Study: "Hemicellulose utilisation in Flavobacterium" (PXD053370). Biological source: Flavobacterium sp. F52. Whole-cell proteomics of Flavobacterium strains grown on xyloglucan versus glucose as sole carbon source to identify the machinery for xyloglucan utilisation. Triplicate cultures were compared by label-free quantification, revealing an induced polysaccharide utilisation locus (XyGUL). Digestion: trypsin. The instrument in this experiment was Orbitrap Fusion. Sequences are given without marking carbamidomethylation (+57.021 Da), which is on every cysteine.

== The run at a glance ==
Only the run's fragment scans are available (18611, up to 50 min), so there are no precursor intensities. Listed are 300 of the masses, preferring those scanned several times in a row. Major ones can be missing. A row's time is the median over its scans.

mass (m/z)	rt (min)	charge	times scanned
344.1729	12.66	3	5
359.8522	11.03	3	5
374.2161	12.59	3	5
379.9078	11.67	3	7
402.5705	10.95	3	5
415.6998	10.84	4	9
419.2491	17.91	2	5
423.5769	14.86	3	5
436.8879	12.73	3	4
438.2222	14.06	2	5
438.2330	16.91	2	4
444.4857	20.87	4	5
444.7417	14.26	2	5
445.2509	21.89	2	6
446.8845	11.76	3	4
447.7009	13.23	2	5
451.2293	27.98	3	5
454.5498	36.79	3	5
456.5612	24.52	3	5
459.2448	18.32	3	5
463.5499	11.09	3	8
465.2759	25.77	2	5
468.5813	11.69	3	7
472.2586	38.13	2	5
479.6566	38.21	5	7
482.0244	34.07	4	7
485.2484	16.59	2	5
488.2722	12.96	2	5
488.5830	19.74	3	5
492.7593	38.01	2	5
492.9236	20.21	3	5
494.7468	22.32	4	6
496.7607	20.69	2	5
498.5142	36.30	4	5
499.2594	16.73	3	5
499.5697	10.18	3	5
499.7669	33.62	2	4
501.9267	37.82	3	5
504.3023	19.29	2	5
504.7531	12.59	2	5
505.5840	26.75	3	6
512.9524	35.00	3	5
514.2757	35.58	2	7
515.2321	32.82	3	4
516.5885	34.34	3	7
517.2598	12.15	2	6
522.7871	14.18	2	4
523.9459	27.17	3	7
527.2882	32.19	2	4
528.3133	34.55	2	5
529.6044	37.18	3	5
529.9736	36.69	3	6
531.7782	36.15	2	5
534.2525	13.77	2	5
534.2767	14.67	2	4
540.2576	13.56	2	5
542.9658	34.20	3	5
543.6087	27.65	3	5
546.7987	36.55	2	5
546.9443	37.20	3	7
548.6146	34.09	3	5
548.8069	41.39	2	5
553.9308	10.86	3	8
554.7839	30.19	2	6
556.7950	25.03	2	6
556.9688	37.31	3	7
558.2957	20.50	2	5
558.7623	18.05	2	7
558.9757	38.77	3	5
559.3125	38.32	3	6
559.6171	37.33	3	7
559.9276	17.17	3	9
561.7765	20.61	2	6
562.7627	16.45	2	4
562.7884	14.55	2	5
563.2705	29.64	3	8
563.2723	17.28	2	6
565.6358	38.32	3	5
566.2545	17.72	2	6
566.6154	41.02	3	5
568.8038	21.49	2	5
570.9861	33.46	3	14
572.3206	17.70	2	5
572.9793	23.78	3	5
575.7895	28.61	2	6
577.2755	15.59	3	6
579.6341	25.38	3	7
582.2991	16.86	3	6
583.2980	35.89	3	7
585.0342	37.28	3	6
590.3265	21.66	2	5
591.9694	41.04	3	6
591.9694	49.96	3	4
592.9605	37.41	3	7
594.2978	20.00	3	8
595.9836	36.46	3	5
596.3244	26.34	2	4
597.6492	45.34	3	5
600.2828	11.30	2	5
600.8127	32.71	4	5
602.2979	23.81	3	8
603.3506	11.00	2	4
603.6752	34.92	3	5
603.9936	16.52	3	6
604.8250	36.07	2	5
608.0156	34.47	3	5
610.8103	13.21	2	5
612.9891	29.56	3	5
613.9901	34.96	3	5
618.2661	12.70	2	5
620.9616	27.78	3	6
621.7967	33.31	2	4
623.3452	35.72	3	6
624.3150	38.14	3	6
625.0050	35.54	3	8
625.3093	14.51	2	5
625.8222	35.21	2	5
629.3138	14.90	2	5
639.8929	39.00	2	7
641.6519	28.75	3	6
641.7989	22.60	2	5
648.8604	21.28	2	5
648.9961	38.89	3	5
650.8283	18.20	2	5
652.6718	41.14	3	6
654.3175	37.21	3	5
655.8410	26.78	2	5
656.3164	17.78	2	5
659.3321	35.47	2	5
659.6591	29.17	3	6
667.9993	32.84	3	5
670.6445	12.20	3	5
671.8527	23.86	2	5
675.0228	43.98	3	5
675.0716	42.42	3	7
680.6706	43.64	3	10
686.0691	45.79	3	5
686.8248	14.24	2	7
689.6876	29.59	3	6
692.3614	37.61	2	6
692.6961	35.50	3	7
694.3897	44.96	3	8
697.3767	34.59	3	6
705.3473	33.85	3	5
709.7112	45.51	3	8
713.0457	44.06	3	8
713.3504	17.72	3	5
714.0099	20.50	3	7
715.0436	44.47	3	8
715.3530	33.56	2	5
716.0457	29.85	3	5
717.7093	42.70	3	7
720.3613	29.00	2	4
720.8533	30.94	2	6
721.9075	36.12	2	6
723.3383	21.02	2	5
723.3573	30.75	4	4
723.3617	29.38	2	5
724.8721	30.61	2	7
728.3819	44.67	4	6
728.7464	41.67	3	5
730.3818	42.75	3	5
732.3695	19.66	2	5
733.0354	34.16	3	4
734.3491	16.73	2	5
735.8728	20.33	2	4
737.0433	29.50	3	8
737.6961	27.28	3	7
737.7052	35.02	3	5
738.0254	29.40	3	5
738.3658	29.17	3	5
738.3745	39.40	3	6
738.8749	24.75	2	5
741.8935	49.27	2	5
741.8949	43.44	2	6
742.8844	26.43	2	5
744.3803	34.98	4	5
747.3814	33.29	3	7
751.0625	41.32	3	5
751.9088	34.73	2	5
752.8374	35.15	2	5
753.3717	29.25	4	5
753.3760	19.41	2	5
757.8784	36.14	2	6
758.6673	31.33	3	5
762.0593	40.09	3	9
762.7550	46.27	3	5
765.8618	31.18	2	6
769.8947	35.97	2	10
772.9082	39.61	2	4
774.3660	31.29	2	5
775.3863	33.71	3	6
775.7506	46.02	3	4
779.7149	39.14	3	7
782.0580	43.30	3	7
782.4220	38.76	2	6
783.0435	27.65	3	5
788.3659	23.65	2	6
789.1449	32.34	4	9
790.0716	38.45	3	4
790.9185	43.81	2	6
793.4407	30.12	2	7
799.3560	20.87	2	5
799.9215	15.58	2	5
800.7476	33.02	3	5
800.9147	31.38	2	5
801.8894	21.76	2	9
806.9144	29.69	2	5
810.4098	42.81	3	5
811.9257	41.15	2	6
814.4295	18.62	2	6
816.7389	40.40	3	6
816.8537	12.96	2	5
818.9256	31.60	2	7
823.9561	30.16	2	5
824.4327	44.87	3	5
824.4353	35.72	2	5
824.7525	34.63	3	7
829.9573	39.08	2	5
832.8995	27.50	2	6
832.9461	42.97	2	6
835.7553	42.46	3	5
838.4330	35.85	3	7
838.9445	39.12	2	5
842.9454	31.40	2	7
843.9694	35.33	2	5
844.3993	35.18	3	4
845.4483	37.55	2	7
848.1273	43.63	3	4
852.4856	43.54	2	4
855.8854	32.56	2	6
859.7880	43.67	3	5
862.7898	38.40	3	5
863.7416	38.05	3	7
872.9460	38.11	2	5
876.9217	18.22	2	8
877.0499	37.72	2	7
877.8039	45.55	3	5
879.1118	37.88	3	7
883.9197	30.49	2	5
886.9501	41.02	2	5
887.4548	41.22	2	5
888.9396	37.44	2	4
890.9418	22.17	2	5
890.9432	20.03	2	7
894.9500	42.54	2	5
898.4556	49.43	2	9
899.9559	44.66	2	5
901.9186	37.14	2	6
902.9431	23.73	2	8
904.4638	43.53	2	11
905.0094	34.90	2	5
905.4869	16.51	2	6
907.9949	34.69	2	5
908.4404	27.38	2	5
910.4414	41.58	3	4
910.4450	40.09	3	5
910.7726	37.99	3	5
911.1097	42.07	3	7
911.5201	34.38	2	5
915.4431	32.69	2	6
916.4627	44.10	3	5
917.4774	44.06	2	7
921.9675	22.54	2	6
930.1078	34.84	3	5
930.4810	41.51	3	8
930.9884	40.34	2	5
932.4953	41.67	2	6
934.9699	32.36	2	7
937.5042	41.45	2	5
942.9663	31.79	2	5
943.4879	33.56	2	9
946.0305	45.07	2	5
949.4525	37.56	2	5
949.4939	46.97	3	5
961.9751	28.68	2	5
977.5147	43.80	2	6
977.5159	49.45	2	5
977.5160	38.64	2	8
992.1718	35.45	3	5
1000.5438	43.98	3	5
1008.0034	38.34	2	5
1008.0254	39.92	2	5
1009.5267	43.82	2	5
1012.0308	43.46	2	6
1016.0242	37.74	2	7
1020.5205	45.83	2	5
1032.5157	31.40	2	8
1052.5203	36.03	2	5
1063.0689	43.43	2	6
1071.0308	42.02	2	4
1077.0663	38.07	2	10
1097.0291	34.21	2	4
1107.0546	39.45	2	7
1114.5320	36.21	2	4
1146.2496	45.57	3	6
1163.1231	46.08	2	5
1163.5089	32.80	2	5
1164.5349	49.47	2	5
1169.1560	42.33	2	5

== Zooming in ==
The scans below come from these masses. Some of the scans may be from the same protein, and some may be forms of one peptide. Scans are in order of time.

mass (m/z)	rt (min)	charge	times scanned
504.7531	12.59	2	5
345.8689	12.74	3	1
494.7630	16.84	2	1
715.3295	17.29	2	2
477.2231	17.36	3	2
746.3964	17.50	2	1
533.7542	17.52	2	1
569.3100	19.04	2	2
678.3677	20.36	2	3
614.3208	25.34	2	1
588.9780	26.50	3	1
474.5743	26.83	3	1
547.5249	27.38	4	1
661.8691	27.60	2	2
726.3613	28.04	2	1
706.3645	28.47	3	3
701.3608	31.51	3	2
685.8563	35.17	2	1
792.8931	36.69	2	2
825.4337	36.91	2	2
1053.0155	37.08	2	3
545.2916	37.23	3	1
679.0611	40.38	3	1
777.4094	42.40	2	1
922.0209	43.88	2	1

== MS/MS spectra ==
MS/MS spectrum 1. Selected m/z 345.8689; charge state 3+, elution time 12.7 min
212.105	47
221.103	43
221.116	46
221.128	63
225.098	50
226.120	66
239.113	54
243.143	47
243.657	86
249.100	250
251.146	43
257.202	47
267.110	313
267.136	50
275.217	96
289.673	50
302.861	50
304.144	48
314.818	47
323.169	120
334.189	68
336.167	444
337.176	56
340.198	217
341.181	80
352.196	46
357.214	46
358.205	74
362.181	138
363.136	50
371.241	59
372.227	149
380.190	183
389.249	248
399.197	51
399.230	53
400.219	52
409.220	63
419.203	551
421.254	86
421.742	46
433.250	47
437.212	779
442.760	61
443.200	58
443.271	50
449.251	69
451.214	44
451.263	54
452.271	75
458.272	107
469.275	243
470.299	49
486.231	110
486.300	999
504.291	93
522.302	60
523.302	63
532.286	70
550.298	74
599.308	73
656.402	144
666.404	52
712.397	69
Peptide matches: {"EHLGLPNKK": "confident, 99%"}
Source protein: Phosphomethylpyrimidine synthase (thiC, A0ABY0L5B1, Flavobacterium anhuiense)
Peak assignments: 389.25 is y3 | 486.30 is y4 | 243.66 is y4 2+ | 656.40 is y6 | 267.11 is b2 | 380.19 is b3 | 437.21 is b4 | 550.30 is b5 | 371.24 is y3-H2O | 372.23 is y3-NH3 | 469.28 is y4-NH3 | 249.10 is b2-H2O | 362.18 is b3-H2O | 419.20 is b4-H2O | 532.29 is b5-H2O | 239.11 is a2 | 352.20 is a3 | 409.22 is a4 | 522.30 is a5 | 340.20 is precursor-NH3 3+ | 243.14 is int. NK | 421.25 is int. HLGL

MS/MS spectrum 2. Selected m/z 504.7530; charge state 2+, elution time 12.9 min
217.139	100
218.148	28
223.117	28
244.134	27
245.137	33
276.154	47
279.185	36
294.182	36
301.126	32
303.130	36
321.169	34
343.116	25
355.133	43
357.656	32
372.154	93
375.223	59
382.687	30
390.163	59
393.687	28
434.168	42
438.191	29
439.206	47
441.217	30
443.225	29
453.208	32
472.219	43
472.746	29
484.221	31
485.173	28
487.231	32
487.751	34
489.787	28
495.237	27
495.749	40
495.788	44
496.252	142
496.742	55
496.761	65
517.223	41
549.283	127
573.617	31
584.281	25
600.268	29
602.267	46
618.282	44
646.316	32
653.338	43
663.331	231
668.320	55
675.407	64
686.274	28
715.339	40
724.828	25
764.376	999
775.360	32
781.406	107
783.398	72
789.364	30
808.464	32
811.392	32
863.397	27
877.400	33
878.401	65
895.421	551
Peptide matches: {"IMTNSSVEK": "confident, 99%"}
Peak assignments: 276.15 is y2 | 375.22 is y3 | 549.28 is y5 | 663.33 is y6 | 764.38 is y7 | 382.69 is y7 2+ | 895.42 is y8 | 223.12 is y4-NH3 2+ | 646.32 is y6-NH3 | 877.40 is y8-H2O | 878.40 is y8-NH3 | 439.21 is y8-H2O 2+ | 715.34 is b7-H2O | 217.14 is a2 | 495.75 is precursor-H2O 2+ | 303.13 is int. TNS | 390.16 is int. TNSS | 434.17 is int. MTNS

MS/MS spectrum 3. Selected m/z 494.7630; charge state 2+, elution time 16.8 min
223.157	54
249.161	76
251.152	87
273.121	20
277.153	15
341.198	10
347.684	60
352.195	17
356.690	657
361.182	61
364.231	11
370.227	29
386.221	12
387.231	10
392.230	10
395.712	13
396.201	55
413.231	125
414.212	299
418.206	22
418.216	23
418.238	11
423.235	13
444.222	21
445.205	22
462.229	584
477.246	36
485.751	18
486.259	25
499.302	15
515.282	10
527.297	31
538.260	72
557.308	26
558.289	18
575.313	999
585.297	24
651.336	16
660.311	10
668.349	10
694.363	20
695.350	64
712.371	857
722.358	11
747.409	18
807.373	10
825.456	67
Peptide matches: {"YIHLTAN[+0.9840]R": "confident, 98%"}
Source protein: Phosphomethylpyrimidine synthase (thiC, A0ABY0L5B1, Flavobacterium anhuiense)
Peak assignments: 361.18 is y3 | 462.23 is y4 | 575.31 is y5 | 712.37 is y6 | 356.69 is y6 2+ | 825.46 is y7 | 413.23 is y7 2+ | 277.15 is b2 | 414.21 is b3 | 527.30 is b4 | 273.12 is y2-NH3 | 444.22 is y4-H2O | 445.21 is y4-NH3 | 558.29 is y5-NH3 | 694.36 is y6-H2O | 695.35 is y6-NH3 | 347.68 is y6-H2O 2+ | 396.20 is b3-H2O | 249.16 is a2 | 386.22 is a3 | 499.30 is a4 | 352.20 is int. HLT | 364.23 is int. IHL | 423.24 is int. HLTA

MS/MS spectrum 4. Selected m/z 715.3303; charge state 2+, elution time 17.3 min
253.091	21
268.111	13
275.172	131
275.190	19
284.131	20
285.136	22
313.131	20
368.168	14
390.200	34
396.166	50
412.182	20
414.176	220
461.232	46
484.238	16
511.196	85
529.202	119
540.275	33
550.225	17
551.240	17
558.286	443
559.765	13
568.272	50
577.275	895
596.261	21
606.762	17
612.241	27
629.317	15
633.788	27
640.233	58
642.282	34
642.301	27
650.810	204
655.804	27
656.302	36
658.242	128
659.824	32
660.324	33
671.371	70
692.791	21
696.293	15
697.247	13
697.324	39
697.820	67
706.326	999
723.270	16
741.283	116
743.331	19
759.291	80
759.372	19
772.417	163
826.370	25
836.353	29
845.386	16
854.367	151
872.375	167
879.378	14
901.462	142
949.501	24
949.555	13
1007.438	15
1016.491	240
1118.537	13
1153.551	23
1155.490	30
Peptide matches: {"EFHDETLPADGAK": "confident, 99%"}
Source protein: Phosphomethylpyrimidine synthase (thiC, A0ABY0L5B1, Flavobacterium anhuiense)
Peak assignments: 275.17 is y3 | 390.20 is y4 | 461.23 is y5 | 558.29 is y6 | 671.37 is y7 | 772.42 is y8 | 901.46 is y9 | 1016.49 is y10 | 1153.55 is y11 | 577.28 is y11 2+ | 650.81 is y12 2+ | 414.18 is b3 | 529.20 is b4 | 658.24 is b5 | 759.29 is b6 | 872.38 is b7 | 1155.49 is b10 | 606.76 is b11 2+ | 642.28 is b12 2+ | 540.28 is y6-H2O | 568.27 is y11-H2O 2+ | 642.30 is y12-NH3 2+ | 396.17 is b3-H2O | 511.20 is b4-H2O | 640.23 is b5-H2O | 741.28 is b6-H2O | 854.37 is b7-H2O | 706.33 is precursor-H2O 2+ | 253.09 is int. HD | 285.14 is int. FH | 412.18 is int. PADGA

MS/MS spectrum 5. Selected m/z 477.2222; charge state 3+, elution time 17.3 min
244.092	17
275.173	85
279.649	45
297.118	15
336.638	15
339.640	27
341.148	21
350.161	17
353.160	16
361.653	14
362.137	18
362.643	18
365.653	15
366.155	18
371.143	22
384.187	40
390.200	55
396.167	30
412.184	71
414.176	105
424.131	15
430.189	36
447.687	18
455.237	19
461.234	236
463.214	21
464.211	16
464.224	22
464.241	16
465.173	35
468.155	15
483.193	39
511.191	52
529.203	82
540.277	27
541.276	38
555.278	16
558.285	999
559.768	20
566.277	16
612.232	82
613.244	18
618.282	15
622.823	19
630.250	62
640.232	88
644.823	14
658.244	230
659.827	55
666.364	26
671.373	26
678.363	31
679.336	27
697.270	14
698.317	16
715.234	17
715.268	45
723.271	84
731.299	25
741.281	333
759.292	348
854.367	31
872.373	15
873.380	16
The same neutral mass as scan 4, in a different charge state and at about the same time. The peaks in common include that scan's b5, b6, b7, y3, y4, y5, y6 and y7.
Peptide matches: {"EFHDETLPADGAK": "confident, 99%"}
Source protein: Phosphomethylpyrimidine synthase (thiC, A0ABY0L5B1, Flavobacterium anhuiense)
Peak assignments: 275.17 is y3 | 390.20 is y4 | 461.23 is y5 | 558.29 is y6 | 279.65 is y6 2+ | 671.37 is y7 | 414.18 is b3 | 529.20 is b4 | 658.24 is b5 | 759.29 is b6 | 872.37 is b7 | 540.28 is y6-H2O | 396.17 is b3-H2O | 511.19 is b4-H2O | 640.23 is b5-H2O | 741.28 is b6-H2O | 371.14 is b6-H2O 2+ | 854.37 is b7-H2O | 630.25 is a5 | 731.30 is a6 | 244.09 is int. ADG | 412.18 is int. PADGA | 873.38 is b7 isotope

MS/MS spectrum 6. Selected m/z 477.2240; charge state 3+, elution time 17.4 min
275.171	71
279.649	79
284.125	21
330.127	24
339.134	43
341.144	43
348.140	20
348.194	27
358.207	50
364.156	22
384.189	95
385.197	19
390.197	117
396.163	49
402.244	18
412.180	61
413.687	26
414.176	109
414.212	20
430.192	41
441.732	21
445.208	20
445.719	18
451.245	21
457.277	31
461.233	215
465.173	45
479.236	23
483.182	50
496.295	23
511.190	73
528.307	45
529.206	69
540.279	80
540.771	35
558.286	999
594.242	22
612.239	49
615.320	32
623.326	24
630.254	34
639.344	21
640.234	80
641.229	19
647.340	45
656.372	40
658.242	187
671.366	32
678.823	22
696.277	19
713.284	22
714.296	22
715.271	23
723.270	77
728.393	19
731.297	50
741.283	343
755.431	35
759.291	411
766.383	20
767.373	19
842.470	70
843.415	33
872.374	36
The same neutral mass as scan 4, at another charge and at about the same time. Shared peaks include that scan's b5, b6, b7, y3, y4, y5, y6 and y7.
Peptide matches: {"EFHDETLPADGAK": "confident, 99%"}
Source protein: Phosphomethylpyrimidine synthase (thiC, A0ABY0L5B1, Flavobacterium anhuiense)
Peak assignments: 275.17 is y3 | 390.20 is y4 | 461.23 is y5 | 558.29 is y6 | 279.65 is y6 2+ | 671.37 is y7 | 414.18 is b3 | 529.21 is b4 | 658.24 is b5 | 759.29 is b6 | 872.37 is b7 | 540.28 is y6-H2O | 396.16 is b3-H2O | 511.19 is b4-H2O | 640.23 is b5-H2O | 741.28 is b6-H2O | 731.30 is a6 | 284.13 is int. PAD | 341.14 is int. PADG | 412.18 is int. PADGA | 483.18 is int. HDET

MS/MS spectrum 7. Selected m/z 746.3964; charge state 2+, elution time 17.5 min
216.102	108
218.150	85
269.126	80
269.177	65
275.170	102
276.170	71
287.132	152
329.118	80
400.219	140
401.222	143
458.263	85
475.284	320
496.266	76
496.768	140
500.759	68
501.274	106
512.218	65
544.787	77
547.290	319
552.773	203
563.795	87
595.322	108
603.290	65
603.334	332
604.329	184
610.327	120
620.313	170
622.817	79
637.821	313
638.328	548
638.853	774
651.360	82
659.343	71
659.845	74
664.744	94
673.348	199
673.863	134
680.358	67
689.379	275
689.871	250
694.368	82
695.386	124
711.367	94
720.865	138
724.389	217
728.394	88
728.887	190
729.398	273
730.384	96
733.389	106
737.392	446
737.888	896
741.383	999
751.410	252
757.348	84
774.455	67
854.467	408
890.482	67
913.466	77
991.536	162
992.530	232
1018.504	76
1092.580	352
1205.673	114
Peptide matches: {"NTALTHIHESLGAK": "confident, 99%"}
Peak assignments: 218.15 is y2 | 275.17 is y3 | 475.28 is y5 | 604.33 is y6 | 741.38 is y7 | 854.47 is y8 | 991.54 is y9 | 496.27 is y9 2+ | 1092.58 is y10 | 1205.67 is y11 | 603.33 is y11 2+ | 638.85 is y12 2+ | 689.38 is y13 2+ | 216.10 is b2 | 287.13 is b3 | 400.22 is b4 | 501.27 is b5 | 638.33 is b6 | 751.41 is b7 | 552.77 is b10 2+ | 637.82 is b12 2+ | 673.35 is b13 2+ | 458.26 is y5-NH3 | 269.13 is b3-H2O | 620.31 is b6-H2O | 733.39 is b7-H2O | 610.33 is a6 | 737.39 is precursor-H2O 2+ | 737.89 is precursor-NH3 2+

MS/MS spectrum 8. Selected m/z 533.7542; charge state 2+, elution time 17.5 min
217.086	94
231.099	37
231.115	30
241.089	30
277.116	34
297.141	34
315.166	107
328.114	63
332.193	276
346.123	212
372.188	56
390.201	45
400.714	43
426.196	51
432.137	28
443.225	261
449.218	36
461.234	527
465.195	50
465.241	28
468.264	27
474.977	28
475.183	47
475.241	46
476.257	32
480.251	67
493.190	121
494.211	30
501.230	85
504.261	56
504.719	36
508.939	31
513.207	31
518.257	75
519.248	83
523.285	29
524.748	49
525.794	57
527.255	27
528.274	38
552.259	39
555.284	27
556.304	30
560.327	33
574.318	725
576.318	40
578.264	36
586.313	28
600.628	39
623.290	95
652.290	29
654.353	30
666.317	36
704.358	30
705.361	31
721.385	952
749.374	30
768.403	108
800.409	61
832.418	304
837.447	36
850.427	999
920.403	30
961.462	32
Peptide matches: {"SEEFIEQGK": "confident, 99%"}
Source protein: Phosphomethylpyrimidine synthase (thiC, A0ABY0L5B1, Flavobacterium anhuiense)
Peak assignments: 332.19 is y3 | 461.23 is y4 | 574.32 is y5 | 721.39 is y6 | 850.43 is y7 | 346.12 is b3 | 493.19 is b4 | 920.40 is b8 | 315.17 is y3-NH3 | 443.23 is y4-H2O | 556.30 is y5-H2O | 704.36 is y6-NH3 | 832.42 is y7-H2O | 961.46 is y8-H2O | 328.11 is b3-H2O | 475.18 is b4-H2O | 465.20 is a4 | 524.75 is precursor-H2O 2+ | 277.12 is int. EF | 372.19 is int. EFI-H2O | 390.20 is int. EFI | 518.26 is int. FIEQ

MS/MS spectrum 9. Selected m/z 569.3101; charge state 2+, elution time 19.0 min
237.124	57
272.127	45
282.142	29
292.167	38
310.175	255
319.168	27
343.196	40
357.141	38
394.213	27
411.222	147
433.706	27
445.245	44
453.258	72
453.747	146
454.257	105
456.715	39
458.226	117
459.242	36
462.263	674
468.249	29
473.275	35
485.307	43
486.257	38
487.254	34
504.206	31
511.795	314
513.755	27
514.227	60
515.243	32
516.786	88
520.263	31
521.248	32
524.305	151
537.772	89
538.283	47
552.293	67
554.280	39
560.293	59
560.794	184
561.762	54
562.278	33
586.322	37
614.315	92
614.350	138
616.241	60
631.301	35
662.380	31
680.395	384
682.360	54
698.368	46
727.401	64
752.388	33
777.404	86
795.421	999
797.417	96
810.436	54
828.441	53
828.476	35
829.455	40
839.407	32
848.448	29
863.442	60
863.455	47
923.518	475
Peptide matches: {"DVKDGVITYK": "confident, 99%"}
Source protein: Phosphomethylpyrimidine synthase (thiC, A0ABY0L5B1, Flavobacterium anhuiense)
Peak assignments: 310.18 is y2 | 411.22 is y3 | 524.31 is y4 | 680.40 is y6 | 795.42 is y7 | 923.52 is y8 | 462.26 is y8 2+ | 511.80 is y9 2+ | 343.20 is b3 | 458.23 is b4 | 515.24 is b5 | 614.32 is b6 | 727.40 is b7 | 828.44 is b8 | 292.17 is y2-H2O | 662.38 is y6-H2O | 777.40 is y7-H2O | 453.26 is y8-H2O 2+ | 453.75 is y8-NH3 2+ | 810.44 is b8-H2O | 487.25 is b9-H2O 2+ | 560.79 is precursor-NH3 2+

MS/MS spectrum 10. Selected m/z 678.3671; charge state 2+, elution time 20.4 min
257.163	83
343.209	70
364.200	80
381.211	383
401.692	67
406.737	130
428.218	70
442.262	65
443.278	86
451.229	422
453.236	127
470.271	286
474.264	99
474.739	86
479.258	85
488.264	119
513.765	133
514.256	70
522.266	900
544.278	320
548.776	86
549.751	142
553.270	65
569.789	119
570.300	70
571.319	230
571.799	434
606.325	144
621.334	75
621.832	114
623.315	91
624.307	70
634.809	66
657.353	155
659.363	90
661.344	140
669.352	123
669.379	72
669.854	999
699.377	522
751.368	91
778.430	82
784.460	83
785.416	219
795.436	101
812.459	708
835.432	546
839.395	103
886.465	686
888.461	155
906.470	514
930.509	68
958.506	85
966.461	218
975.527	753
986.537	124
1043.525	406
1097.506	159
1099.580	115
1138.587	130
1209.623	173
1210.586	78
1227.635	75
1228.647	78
Peptide matches: {"KGANVTQLYYAK": "confident, 99%"}
Source protein: Phosphomethylpyrimidine synthase (thiC, A0ABY0L5B1, Flavobacterium anhuiense)
Peak assignments: 381.21 is y3 | 544.28 is y4 | 657.35 is y5 | 785.42 is y6 | 886.47 is y7 | 1099.58 is y9 | 1227.64 is y11 | 257.16 is b3 | 470.27 is b5 | 571.32 is b6 | 699.38 is b7 | 812.46 is b8 | 406.74 is b8 2+ | 975.53 is b9 | 488.26 is b9 2+ | 1138.59 is b10 | 569.79 is b10 2+ | 1209.62 is b11 | 1210.59 is y11-NH3 | 795.44 is b8-NH3 | 958.51 is b9-NH3 | 479.26 is b9-H2O 2+ | 669.35 is precursor-H2O 2+ | 669.85 is precursor-NH3 2+ | 442.26 is int. VTQL | 1228.65 is y11 isotope

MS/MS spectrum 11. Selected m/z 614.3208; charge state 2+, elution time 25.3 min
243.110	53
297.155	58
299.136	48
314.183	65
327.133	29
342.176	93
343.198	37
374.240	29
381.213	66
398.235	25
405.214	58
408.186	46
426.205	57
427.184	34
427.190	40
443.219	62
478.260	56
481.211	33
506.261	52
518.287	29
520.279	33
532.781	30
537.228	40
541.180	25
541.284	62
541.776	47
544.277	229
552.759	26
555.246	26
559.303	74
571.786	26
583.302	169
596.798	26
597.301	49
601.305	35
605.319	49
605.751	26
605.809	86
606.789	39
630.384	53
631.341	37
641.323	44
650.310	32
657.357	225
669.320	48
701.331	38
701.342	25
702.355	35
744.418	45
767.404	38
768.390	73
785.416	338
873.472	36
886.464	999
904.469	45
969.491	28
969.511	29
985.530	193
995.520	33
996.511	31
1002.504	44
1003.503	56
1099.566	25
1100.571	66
Compared with scan 10, the neutral mass is about 128.09 Da lighter. Recurring here: that scan's y3, y4, y5, y6, y7 and y9. Moved by the same mass: scan 10's b5 to 342.18 (b4 here), b6 to 443.22 (b5 here).
Peptide matches: {"GANVTQLYYAK": "confident, 99%"}
Source protein: Phosphomethylpyrimidine synthase (thiC, A0ABY0L5B1, Flavobacterium anhuiense)
Peak assignments: 381.21 is y3 | 544.28 is y4 | 657.36 is y5 | 785.42 is y6 | 886.46 is y7 | 985.53 is y8 | 1099.57 is y9 | 243.11 is b3 | 342.18 is b4 | 443.22 is b5 | 768.39 is y6-NH3 | 541.28 is y9-H2O 2+ | 541.78 is y9-NH3 2+ | 314.18 is a4 | 605.32 is precursor-H2O 2+ | 605.81 is precursor-NH3 2+ | 299.14 is int. YY-CO | 327.13 is int. YY | 343.20 is int. TQL | 405.21 is int. QLY | 506.26 is int. TQLY

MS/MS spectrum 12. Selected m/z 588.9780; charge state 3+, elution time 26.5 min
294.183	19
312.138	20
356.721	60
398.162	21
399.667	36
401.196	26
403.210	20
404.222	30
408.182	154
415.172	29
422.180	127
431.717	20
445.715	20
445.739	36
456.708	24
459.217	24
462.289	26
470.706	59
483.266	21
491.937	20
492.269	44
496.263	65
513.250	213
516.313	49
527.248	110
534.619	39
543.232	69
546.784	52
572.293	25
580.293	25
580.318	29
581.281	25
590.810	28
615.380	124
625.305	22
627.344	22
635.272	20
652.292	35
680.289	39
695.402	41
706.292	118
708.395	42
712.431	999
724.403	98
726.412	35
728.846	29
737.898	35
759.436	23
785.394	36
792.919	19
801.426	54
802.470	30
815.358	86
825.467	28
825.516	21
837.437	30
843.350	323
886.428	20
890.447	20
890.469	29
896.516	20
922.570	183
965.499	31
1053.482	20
Peptide matches: {"YGAHNYHPLPVVLER": "confident, 99%"}
Source protein: ornithine aminotransferase (SAMN02927916_2659, A0ABY0LT65, Flavobacterium anhuiense)
Peak assignments: 516.31 is y4 | 615.38 is y5 | 712.43 is y6 | 356.72 is y6 2+ | 825.52 is y7 | 922.57 is y8 | 491.94 is y12 3+ | 801.43 is y14 2+ | 534.62 is y14 3+ | 543.23 is b5 | 706.29 is b6 | 843.35 is b7 | 422.18 is b7 2+ | 470.71 is b8 2+ | 1053.48 is b9 | 527.25 is b9 2+ | 625.31 is b11 2+ | 695.40 is y6-NH3 | 792.92 is y14-NH3 2+ | 815.36 is a7 | 415.17 is int. HNY

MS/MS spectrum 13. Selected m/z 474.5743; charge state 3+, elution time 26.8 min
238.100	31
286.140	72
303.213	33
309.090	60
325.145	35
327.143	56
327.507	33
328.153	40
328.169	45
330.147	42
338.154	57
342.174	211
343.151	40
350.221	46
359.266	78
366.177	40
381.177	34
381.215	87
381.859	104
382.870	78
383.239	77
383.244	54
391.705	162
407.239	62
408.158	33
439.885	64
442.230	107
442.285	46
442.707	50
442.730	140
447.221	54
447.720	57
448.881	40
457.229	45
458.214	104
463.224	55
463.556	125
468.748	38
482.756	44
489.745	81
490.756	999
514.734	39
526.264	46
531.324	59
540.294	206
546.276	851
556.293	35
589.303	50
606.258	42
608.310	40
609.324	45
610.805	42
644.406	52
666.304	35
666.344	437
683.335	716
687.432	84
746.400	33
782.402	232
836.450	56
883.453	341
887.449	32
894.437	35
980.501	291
Peptide matches: {"NPMVPTVHANWR": "confident, 99%"}
Source protein: coproporphyrinogen oxidase (NU08_2894, A0A444VWN2, Flavobacterium anhuiense)
Peak assignments: 546.28 is y4 | 683.34 is y5 | 342.17 is y5 2+ | 782.40 is y6 | 391.71 is y6 2+ | 883.45 is y7 | 442.23 is y7 2+ | 980.50 is y8 | 490.76 is y8 2+ | 540.29 is y9 2+ | 457.23 is y3-H2O | 458.21 is y3-NH3 | 666.30 is y5-NH3 | 328.17 is int. PMV

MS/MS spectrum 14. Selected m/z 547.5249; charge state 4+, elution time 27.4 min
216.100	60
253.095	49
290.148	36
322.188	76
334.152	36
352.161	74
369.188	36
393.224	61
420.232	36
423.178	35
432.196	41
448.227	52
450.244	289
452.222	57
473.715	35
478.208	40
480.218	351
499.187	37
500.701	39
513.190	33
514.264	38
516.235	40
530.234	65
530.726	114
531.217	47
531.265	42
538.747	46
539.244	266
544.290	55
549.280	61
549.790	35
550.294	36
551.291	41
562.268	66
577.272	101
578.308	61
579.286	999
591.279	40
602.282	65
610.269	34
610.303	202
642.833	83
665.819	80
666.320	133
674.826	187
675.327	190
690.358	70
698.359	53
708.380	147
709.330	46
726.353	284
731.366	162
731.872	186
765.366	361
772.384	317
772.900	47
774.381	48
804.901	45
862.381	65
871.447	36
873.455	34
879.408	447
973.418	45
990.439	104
Peptide matches: {"HDVQVFIEGPGHVPMHM[+15.9949]IK": "probable, 95%"}
Source protein: Phosphomethylpyrimidine synthase (thiC, A0ABY0L5B1, Flavobacterium anhuiense)
Peak assignments: 544.29 is y4 | 675.33 is y5 | 772.38 is y6 | 871.45 is y7 | 610.30 is y11 2+ | 674.83 is y12 2+ | 731.37 is y13 2+ | 804.90 is y14 2+ | 253.10 is b2 | 352.16 is b3 | 480.22 is b4 | 579.29 is b5 | 290.15 is b5 2+ | 726.35 is b6 | 708.38 is y6-CH4SO | 578.31 is y11-CH4SO 2+ | 665.82 is y12-H2O 2+ | 666.32 is y12-NH3 2+ | 772.90 is y14-CH4SO 2+ | 334.15 is b3-H2O | 562.27 is b5-NH3 | 709.33 is b6-NH3 | 452.22 is a4 | 551.29 is a5 | 698.36 is a6 | 513.19 is int. PMHM[+15.9949] | 731.87 is y13 2+ isotope
Probably co-isolated: NTNWEGAFR [z=2] - 322.19 is y2 | 393.22 is y3 | 450.24 is y4 | 765.37 is y6 | 879.41 is y7

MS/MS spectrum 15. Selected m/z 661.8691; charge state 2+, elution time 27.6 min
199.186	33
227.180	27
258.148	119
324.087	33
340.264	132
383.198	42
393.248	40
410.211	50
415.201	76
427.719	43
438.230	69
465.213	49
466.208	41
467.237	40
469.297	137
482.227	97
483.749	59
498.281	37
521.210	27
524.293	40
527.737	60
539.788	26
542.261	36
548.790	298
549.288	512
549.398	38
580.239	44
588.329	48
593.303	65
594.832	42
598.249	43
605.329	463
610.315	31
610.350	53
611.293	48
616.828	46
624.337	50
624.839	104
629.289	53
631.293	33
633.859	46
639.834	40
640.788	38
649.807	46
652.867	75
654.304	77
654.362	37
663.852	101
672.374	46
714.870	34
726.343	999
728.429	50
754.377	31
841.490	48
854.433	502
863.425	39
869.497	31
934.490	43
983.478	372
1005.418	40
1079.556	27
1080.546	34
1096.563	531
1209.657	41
Peptide matches: {"IIIEKPFGYDK": "confident, 99%"}
Source protein: Glucose-6-phosphate 1-dehydrogenase (zwf, A0A444VZI0, Flavobacterium anhuiense)
Peak assignments: 482.23 is y4 | 629.29 is y5 | 726.34 is y6 | 854.43 is y7 | 427.72 is y7 2+ | 983.48 is y8 | 1096.56 is y9 | 548.79 is y9 2+ | 1209.66 is y10 | 605.33 is y10 2+ | 340.26 is b3 | 469.30 is b4 | 611.29 is y5-H2O | 1079.56 is y9-NH3 | 539.79 is y9-H2O 2+ | 652.87 is precursor-H2O 2+ | 465.21 is int. PFGY | 580.24 is int. PFGYD

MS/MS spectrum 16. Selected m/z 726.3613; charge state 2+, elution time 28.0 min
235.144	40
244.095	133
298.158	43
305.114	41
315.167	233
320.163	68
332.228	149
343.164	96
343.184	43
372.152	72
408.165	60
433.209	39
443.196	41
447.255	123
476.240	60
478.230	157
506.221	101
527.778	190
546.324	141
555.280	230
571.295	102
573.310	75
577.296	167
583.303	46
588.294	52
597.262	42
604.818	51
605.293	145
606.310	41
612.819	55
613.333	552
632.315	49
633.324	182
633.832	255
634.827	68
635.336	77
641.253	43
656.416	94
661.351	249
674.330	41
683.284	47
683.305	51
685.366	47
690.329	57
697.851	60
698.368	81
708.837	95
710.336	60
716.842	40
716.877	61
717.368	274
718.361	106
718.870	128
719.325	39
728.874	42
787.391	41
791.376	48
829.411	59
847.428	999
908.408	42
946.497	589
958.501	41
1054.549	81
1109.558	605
Peptide matches: {"GEGVYVWDVDGKK": "confident, 99%"}
Source protein: ornithine aminotransferase (SAMN02927916_2659, A0ABY0LT65, Flavobacterium anhuiense)
Peak assignments: 332.23 is y3 | 447.26 is y4 | 546.32 is y5 | 661.35 is y6 | 847.43 is y7 | 946.50 is y8 | 1109.56 is y9 | 555.28 is y9 2+ | 604.82 is y10 2+ | 633.32 is y11 2+ | 697.85 is y12 2+ | 244.10 is b3 | 343.16 is b4 | 506.22 is b5 | 605.29 is b6 | 791.38 is b7 | 829.41 is y7-H2O | 315.17 is a4 | 478.23 is a5 | 577.30 is a6

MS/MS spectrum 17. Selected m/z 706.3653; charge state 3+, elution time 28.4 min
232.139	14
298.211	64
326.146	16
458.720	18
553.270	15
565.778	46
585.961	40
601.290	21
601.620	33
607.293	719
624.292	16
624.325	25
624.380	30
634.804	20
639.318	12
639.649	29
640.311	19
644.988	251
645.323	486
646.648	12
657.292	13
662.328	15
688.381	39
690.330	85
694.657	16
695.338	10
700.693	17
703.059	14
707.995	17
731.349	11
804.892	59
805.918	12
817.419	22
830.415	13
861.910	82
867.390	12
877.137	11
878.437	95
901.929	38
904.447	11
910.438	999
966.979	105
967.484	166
Peptide matches: {"AIIPNNINHPESEPM[+15.9949]IVGR": "confident, 99%"}
Source protein: Phosphomethylpyrimidine synthase (thiC, A0ABY0L5B1, Flavobacterium anhuiense)
Peak assignments: 232.14 is y2 | 688.38 is y6 | 817.42 is y7 | 904.45 is y8 | 565.78 is y10 2+ | 804.89 is y14 2+ | 861.91 is y15 2+ | 910.44 is y16 2+ | 607.29 is y16 3+ | 966.98 is y17 2+ | 644.99 is y17 3+ | 298.21 is b3 | 624.38 is y6-CH4SO | 878.44 is y16-CH4SO 2+ | 901.93 is y16-NH3 2+ | 700.69 is precursor-NH3 3+ | 326.15 is int. PNN | 553.27 is int. PNNIN | 690.33 is int. PNNINH | 645.32 is y17 3+ isotope | 967.48 is y17 2+ isotope

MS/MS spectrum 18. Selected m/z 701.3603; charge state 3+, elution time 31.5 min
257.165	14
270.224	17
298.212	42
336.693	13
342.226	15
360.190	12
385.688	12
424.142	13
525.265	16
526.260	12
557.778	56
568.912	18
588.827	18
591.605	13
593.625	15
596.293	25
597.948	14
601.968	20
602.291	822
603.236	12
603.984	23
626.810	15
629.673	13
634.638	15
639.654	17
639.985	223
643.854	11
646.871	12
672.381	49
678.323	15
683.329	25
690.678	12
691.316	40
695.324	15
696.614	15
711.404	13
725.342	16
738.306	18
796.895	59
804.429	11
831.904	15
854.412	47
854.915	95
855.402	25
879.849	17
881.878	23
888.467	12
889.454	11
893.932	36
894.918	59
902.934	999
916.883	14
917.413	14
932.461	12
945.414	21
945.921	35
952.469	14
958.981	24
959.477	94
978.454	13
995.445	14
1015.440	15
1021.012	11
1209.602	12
Compared with scan 17, the neutral mass is about 15.01 Da lighter. The peaks in common include that scan's b3. Moved by the same mass, divided by the ion's charge: that scan's y15 2+ to 854.41, y16 2+ to 902.93, y16 3+ to 602.29, y17 2+ to 959.48, y17 3+ to 639.99.
Peptide matches: {"AIIPN[+0.9840]NINHPESEPMIVGR": "probable, 85%", "none of these": "unlikely, 15%"}
Source protein: Phosphomethylpyrimidine synthase (thiC, A0ABY0L5B1, Flavobacterium anhuiense)
Peak assignments: 672.38 is y6 | 336.69 is y6 2+ | 888.47 is y8 | 557.78 is y10 2+ | 683.33 is y12 2+ | 796.90 is y14 2+ | 854.41 is y15 2+ | 902.93 is y16 2+ | 602.29 is y16 3+ | 959.48 is y17 2+ | 639.99 is y17 3+ | 298.21 is b3 | 893.93 is y16-H2O 2+ | 691.32 is int. PN[+0.9840]NINH | 854.92 is y15 2+ isotope

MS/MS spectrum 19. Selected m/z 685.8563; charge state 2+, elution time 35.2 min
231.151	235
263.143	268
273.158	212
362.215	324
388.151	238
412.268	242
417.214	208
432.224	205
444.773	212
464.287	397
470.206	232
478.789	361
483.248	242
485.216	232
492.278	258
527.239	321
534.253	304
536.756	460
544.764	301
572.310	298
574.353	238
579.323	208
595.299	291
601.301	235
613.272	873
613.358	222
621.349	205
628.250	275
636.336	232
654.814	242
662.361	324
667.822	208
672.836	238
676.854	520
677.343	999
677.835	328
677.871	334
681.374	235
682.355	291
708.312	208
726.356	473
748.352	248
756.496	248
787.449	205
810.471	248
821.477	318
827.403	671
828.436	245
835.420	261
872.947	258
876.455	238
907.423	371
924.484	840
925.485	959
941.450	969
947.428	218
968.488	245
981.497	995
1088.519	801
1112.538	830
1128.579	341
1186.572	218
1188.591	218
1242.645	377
Peptide matches: {"KNFGPFTDGFIK": "probable, 90%"}
Source protein: ornithine aminotransferase (SAMN02927916_2659, A0ABY0LT65, Flavobacterium anhuiense)
Peak assignments: 464.29 is y4 | 579.32 is y5 | 924.48 is y8 | 981.50 is y9 | 1128.58 is y10 | 907.42 is b8 | 662.36 is y6-H2O | 947.43 is b9-NH3 | 362.22 is a3 | 676.85 is precursor-H2O 2+ | 677.34 is precursor-NH3 2+ | 925.49 is y8 isotope
Probably co-isolated: AIVFNTLQM[+15.9949]YR [z=2] - 485.22 is y3 | 726.36 is y5 | 827.40 is y6 | 941.45 is y7 | 1088.52 is y8

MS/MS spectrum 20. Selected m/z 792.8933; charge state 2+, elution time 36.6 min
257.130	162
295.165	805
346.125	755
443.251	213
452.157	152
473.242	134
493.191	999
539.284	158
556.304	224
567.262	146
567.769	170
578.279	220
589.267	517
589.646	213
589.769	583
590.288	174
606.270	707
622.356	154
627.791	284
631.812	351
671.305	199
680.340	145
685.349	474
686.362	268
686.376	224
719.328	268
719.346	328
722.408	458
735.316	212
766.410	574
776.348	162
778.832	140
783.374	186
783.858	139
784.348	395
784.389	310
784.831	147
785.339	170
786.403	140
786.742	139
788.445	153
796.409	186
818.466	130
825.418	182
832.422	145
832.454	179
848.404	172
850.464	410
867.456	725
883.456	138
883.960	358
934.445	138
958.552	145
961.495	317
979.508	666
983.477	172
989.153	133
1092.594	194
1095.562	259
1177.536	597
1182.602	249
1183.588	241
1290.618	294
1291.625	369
Against scan 8, this peptide measures about 518.28 Da heavier. The peaks in common include that scan's b3 and b4. Moved by the same mass: scan 8's y3 to 850.46 (y7 here), y4 to 979.51 (y8 here), y5 to 1092.59 (y9 here).
Peptide matches: {"SEEFIEQGKEIYI": "confident, 99%"}
Source protein: Phosphomethylpyrimidine synthase (thiC, A0ABY0L5B1, Flavobacterium anhuiense)
Peak assignments: 295.17 is y2 | 722.41 is y6 | 850.46 is y7 | 979.51 is y8 | 1092.59 is y9 | 346.13 is b3 | 493.19 is b4 | 606.27 is b5 | 735.32 is b6 | 1177.54 is b10 | 589.27 is b10 2+ | 1290.62 is b11 | 832.45 is y7-H2O | 961.50 is y8-H2O | 578.28 is a5 | 589.77 is b10 2+ isotope | 1291.63 is b11 isotope

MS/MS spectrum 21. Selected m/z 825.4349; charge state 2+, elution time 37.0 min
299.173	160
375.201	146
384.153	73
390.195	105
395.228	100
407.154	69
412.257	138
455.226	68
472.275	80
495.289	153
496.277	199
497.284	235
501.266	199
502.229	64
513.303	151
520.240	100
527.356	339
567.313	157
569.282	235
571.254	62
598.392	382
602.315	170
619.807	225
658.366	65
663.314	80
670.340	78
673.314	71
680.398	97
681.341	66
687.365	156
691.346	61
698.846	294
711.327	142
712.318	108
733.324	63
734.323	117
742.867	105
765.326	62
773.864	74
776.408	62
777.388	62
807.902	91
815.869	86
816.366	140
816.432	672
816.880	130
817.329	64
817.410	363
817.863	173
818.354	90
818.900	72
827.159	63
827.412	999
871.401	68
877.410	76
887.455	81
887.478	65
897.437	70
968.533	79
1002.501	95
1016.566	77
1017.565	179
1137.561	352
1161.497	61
Peptide matches: {"QGIITPEM[+15.9949]EYIAIR": "possible, 60%", "none of these": "possible, 40%"}
Source protein: Phosphomethylpyrimidine synthase (thiC, A0ABY0L5B1, Flavobacterium anhuiense), if the peptide is right
Peak assignments: 1137.56 is y9 | 569.28 is y9 2+ | 619.81 is y10 2+ | 299.17 is b3 | 412.26 is b4 | 513.30 is b5 | 395.23 is b4-NH3 | 495.29 is b5-H2O | 496.28 is b5-NH3 | 816.43 is precursor-H2O 2+

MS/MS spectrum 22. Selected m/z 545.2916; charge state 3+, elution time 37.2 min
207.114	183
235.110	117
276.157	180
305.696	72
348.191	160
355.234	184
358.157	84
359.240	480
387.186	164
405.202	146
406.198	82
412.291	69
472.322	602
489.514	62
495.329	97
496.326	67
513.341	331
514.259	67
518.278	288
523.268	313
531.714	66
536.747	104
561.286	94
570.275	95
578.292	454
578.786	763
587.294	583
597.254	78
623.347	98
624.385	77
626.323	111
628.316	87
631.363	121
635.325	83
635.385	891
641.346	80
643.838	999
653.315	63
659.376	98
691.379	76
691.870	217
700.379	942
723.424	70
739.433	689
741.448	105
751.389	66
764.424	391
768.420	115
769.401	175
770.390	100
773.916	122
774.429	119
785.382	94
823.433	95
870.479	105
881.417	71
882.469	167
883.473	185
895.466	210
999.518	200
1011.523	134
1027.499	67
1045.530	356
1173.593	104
Peptide matches: {"QGIITPEMEYIAIR": "probable, 90%"}
Source protein: Phosphomethylpyrimidine synthase (thiC, A0ABY0L5B1, Flavobacterium anhuiense)
Peak assignments: 359.24 is y3 | 472.32 is y4 | 635.39 is y5 | 764.42 is y6 | 895.47 is y7 | 561.29 is y9 2+

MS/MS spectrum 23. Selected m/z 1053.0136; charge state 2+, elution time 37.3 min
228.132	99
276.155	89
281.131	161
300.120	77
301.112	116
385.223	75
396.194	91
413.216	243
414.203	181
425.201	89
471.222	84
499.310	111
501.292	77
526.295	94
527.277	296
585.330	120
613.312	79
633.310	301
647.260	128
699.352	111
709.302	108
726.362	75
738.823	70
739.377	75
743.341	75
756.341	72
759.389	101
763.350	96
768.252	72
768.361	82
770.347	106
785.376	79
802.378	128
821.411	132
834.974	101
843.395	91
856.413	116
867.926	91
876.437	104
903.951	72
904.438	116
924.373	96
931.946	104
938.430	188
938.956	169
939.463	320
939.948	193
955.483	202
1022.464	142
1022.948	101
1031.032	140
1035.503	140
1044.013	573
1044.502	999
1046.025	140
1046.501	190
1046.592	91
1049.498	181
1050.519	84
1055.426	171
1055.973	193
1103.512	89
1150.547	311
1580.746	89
Peptide matches: {"INANIGN[+0.9840]SAVTSSIEEEVEK": "possible, 55%", "INAN[+0.9840]IGNSAVTSSIEEEVEK": "unlikely, 30%"}
Source protein: Phosphomethylpyrimidine synthase (thiC, A0ABY0L5B1, Flavobacterium anhuiense)
Peak assignments, assuming the first: 276.16 is y2 | 633.31 is y5 | 1049.50 is y9 | 1150.55 is y10 | 939.46 is y18 2+ | 228.13 is b2 | 413.22 is b4 | 526.30 is b5 | 785.38 is b8 | 856.41 is b9 | 955.48 is b10 | 396.19 is b4-NH3 | 768.36 is b8-NH3 | 1044.01 is precursor-H2O 2+ | 1044.50 is precursor-NH3 2+

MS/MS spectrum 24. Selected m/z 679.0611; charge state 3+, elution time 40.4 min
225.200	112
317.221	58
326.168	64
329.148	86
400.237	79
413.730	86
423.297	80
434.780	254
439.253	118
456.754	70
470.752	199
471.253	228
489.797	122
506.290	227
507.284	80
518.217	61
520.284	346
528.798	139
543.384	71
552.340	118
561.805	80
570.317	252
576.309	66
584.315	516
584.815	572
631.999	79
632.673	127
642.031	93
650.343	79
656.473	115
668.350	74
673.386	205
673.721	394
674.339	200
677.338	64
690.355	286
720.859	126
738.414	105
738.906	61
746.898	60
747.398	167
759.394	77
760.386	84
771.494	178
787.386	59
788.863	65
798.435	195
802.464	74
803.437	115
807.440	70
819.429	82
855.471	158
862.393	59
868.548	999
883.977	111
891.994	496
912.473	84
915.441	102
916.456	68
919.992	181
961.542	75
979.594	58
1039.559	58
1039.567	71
Peptide matches: {"[+26.0157]-LLAVHHENVQPDILILGK": "possible, 55%", "none of these": "possible, 45%"}
Source protein: a variant or close relative of ornithine aminotransferase (SAMN02927916_2659, A0ABY0LT65, Flavobacterium anhuiense), if the peptide is right
Peak assignments: 317.22 is y3 | 543.38 is y5 | 656.47 is y6 | 771.49 is y7 | 868.55 is y8 | 434.78 is y8 2+ | 738.41 is y13 2+ | 891.99 is y16 2+ | 423.30 is b4 | 413.73 is b7 2+ | 470.75 is b8 2+ | 1039.57 is b9 | 520.28 is b9 2+ | 584.32 is b10 2+ | 690.36 is b12 2+ | 746.90 is b13 2+ | 803.44 is b14 2+ | 489.80 is y9-H2O 2+ | 798.44 is y14-NH3 2+ | 673.39 is precursor-NH3 3+ | 326.17 is int. PDI | 439.25 is int. PDIL | 552.34 is int. PDILI | 471.25 is b8 2+ isotope | 584.82 is b10 2+ isotope | 673.72 is precursor-NH3 3+ isotope

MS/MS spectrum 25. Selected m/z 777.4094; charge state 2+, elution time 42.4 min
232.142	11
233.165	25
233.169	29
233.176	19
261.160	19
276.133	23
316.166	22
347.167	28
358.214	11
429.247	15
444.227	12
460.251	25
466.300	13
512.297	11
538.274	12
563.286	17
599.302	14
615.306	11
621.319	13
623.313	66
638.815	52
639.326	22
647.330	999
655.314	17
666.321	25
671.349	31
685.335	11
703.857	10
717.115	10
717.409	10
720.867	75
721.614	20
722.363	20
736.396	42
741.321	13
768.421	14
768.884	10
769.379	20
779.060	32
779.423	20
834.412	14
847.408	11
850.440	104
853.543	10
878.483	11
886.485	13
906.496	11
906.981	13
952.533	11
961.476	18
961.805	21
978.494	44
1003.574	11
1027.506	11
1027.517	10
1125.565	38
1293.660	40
Peptide matches: {"LFPAFQNLYLDGR": "confident, 99%"}
Source protein: Glucose-6-phosphate 1-dehydrogenase (zwf, A0A444VZI0, Flavobacterium anhuiense)
Peak assignments: 232.14 is y2 | 347.17 is y3 | 460.25 is y4 | 623.31 is y5 | 736.40 is y6 | 850.44 is y7 | 978.49 is y8 | 1125.57 is y9 | 563.29 is y9 2+ | 1293.66 is y11 | 647.33 is y11 2+ | 720.87 is y12 2+ | 261.16 is b2 | 358.21 is b3 | 429.25 is b4 | 961.48 is y8-NH3 | 638.82 is y11-NH3 2+ | 233.17 is a2 | 768.88 is precursor-NH3 2+ | 276.13 is int. FQ | 316.17 is int. FPA | 444.23 is int. PAFQ | 671.35 is int. PAFQNL

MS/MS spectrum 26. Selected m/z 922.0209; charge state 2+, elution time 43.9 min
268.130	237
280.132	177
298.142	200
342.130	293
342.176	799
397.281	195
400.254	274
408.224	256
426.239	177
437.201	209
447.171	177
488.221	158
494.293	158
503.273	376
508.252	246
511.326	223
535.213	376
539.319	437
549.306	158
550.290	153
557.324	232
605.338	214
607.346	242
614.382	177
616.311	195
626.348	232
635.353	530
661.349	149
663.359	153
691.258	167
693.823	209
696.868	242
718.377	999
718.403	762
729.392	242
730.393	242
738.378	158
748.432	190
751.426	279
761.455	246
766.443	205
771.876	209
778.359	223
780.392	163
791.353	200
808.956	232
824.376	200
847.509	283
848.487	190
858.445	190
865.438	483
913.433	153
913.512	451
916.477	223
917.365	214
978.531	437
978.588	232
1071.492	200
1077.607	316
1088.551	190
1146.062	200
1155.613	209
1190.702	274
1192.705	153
Peptide matches: {"NINPTIIVIFGGTGDLAK": "probable, 90%"}
Source protein: a variant or close relative of Glucose-6-phosphate 1-dehydrogenase (zwf, A0A444VZI0, Flavobacterium anhuiense)
Peak assignments: 503.27 is y5 | 661.35 is y7 | 718.38 is y8 | 865.44 is y9 | 978.53 is y10 | 1077.61 is y11 | 751.43 is y15 2+ | 342.18 is b3 | 766.44 is b7 | 978.59 is b9 | 635.35 is b6-H2O | 748.43 is b7-H2O | 847.51 is b8-H2O | 848.49 is b8-NH3 | 913.51 is precursor-NH3 2+

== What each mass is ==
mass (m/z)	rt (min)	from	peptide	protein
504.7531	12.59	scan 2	IMTNSSVEK	-
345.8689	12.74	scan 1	EHLGLPNKK	thiC
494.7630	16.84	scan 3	YIHLTAN[+0.9840]R	thiC
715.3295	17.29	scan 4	EFHDETLPADGAK	thiC
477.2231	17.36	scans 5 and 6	EFHDETLPADGAK	thiC
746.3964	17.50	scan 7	NTALTHIHESLGAK	-
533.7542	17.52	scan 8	SEEFIEQGK	thiC
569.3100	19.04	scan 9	DVKDGVITYK	thiC
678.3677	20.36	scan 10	KGANVTQLYYAK	thiC
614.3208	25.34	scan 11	GANVTQLYYAK	thiC
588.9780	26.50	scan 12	YGAHNYHPLPVVLER	ornithine aminotransferase (A0ABY0LT65)
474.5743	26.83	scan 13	NPMVPTVHANWR	coproporphyrinogen oxidase (A0A444VWN2)
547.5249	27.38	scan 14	HDVQVFIEGPGHVPMHM[+15.9949]IK	thiC
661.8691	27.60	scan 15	IIIEKPFGYDK	zwf
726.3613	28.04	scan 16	GEGVYVWDVDGKK	ornithine aminotransferase (A0ABY0LT65)
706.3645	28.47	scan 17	AIIPNNINHPESEPM[+15.9949]IVGR	thiC
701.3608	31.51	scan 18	AIIPN[+0.9840]NINHPESEPMIVGR	thiC
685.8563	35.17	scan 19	KNFGPFTDGFIK	ornithine aminotransferase (A0ABY0LT65)
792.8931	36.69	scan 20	SEEFIEQGKEIYI	thiC
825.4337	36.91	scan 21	QGIITPEM[+15.9949]EYIAIR (uncertain)	thiC, if the peptide is right
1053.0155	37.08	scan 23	INANIGN[+0.9840]SAVTSSIEEEVEK (site uncertain)	thiC
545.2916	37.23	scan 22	QGIITPEMEYIAIR	thiC
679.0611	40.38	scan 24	[+26.0157]-LLAVHHENVQPDILILGK (uncertain)	a variant or close relative of ornithine aminotransferase (A0ABY0LT65), if the peptide is right
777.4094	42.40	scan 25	LFPAFQNLYLDGR	zwf
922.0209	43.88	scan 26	NINPTIIVIFGGTGDLAK	a variant or close relative of zwf

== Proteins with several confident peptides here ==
- Scans 1, 3, 4, 5, 6, 8, 9, 10, 11, 14, 17, 18, 20, 22 and 23: 12 peptides of Phosphomethylpyrimidine synthase (thiC, A0ABY0L5B1, Flavobacterium anhuiense). These scans cover residues 124-149, 196-214, 220-239, 324-331, 410-428, 484-502, 548-560 and 595-607 of its 607 residues. Scan 21 may belong here too.
- Scans 12, 16 and 19: 3 peptides of ornithine aminotransferase (SAMN02927916_2659, A0ABY0LT65, Flavobacterium anhuiense). These scans cover residues 22-49 and 167-178 of its 416 residues. Scan 24 may belong here too.
- Scans 15, 25 and 26: 3 peptides of Glucose-6-phosphate 1-dehydrogenase (zwf, A0A444VZI0, Flavobacterium anhuiense) or of its close relatives.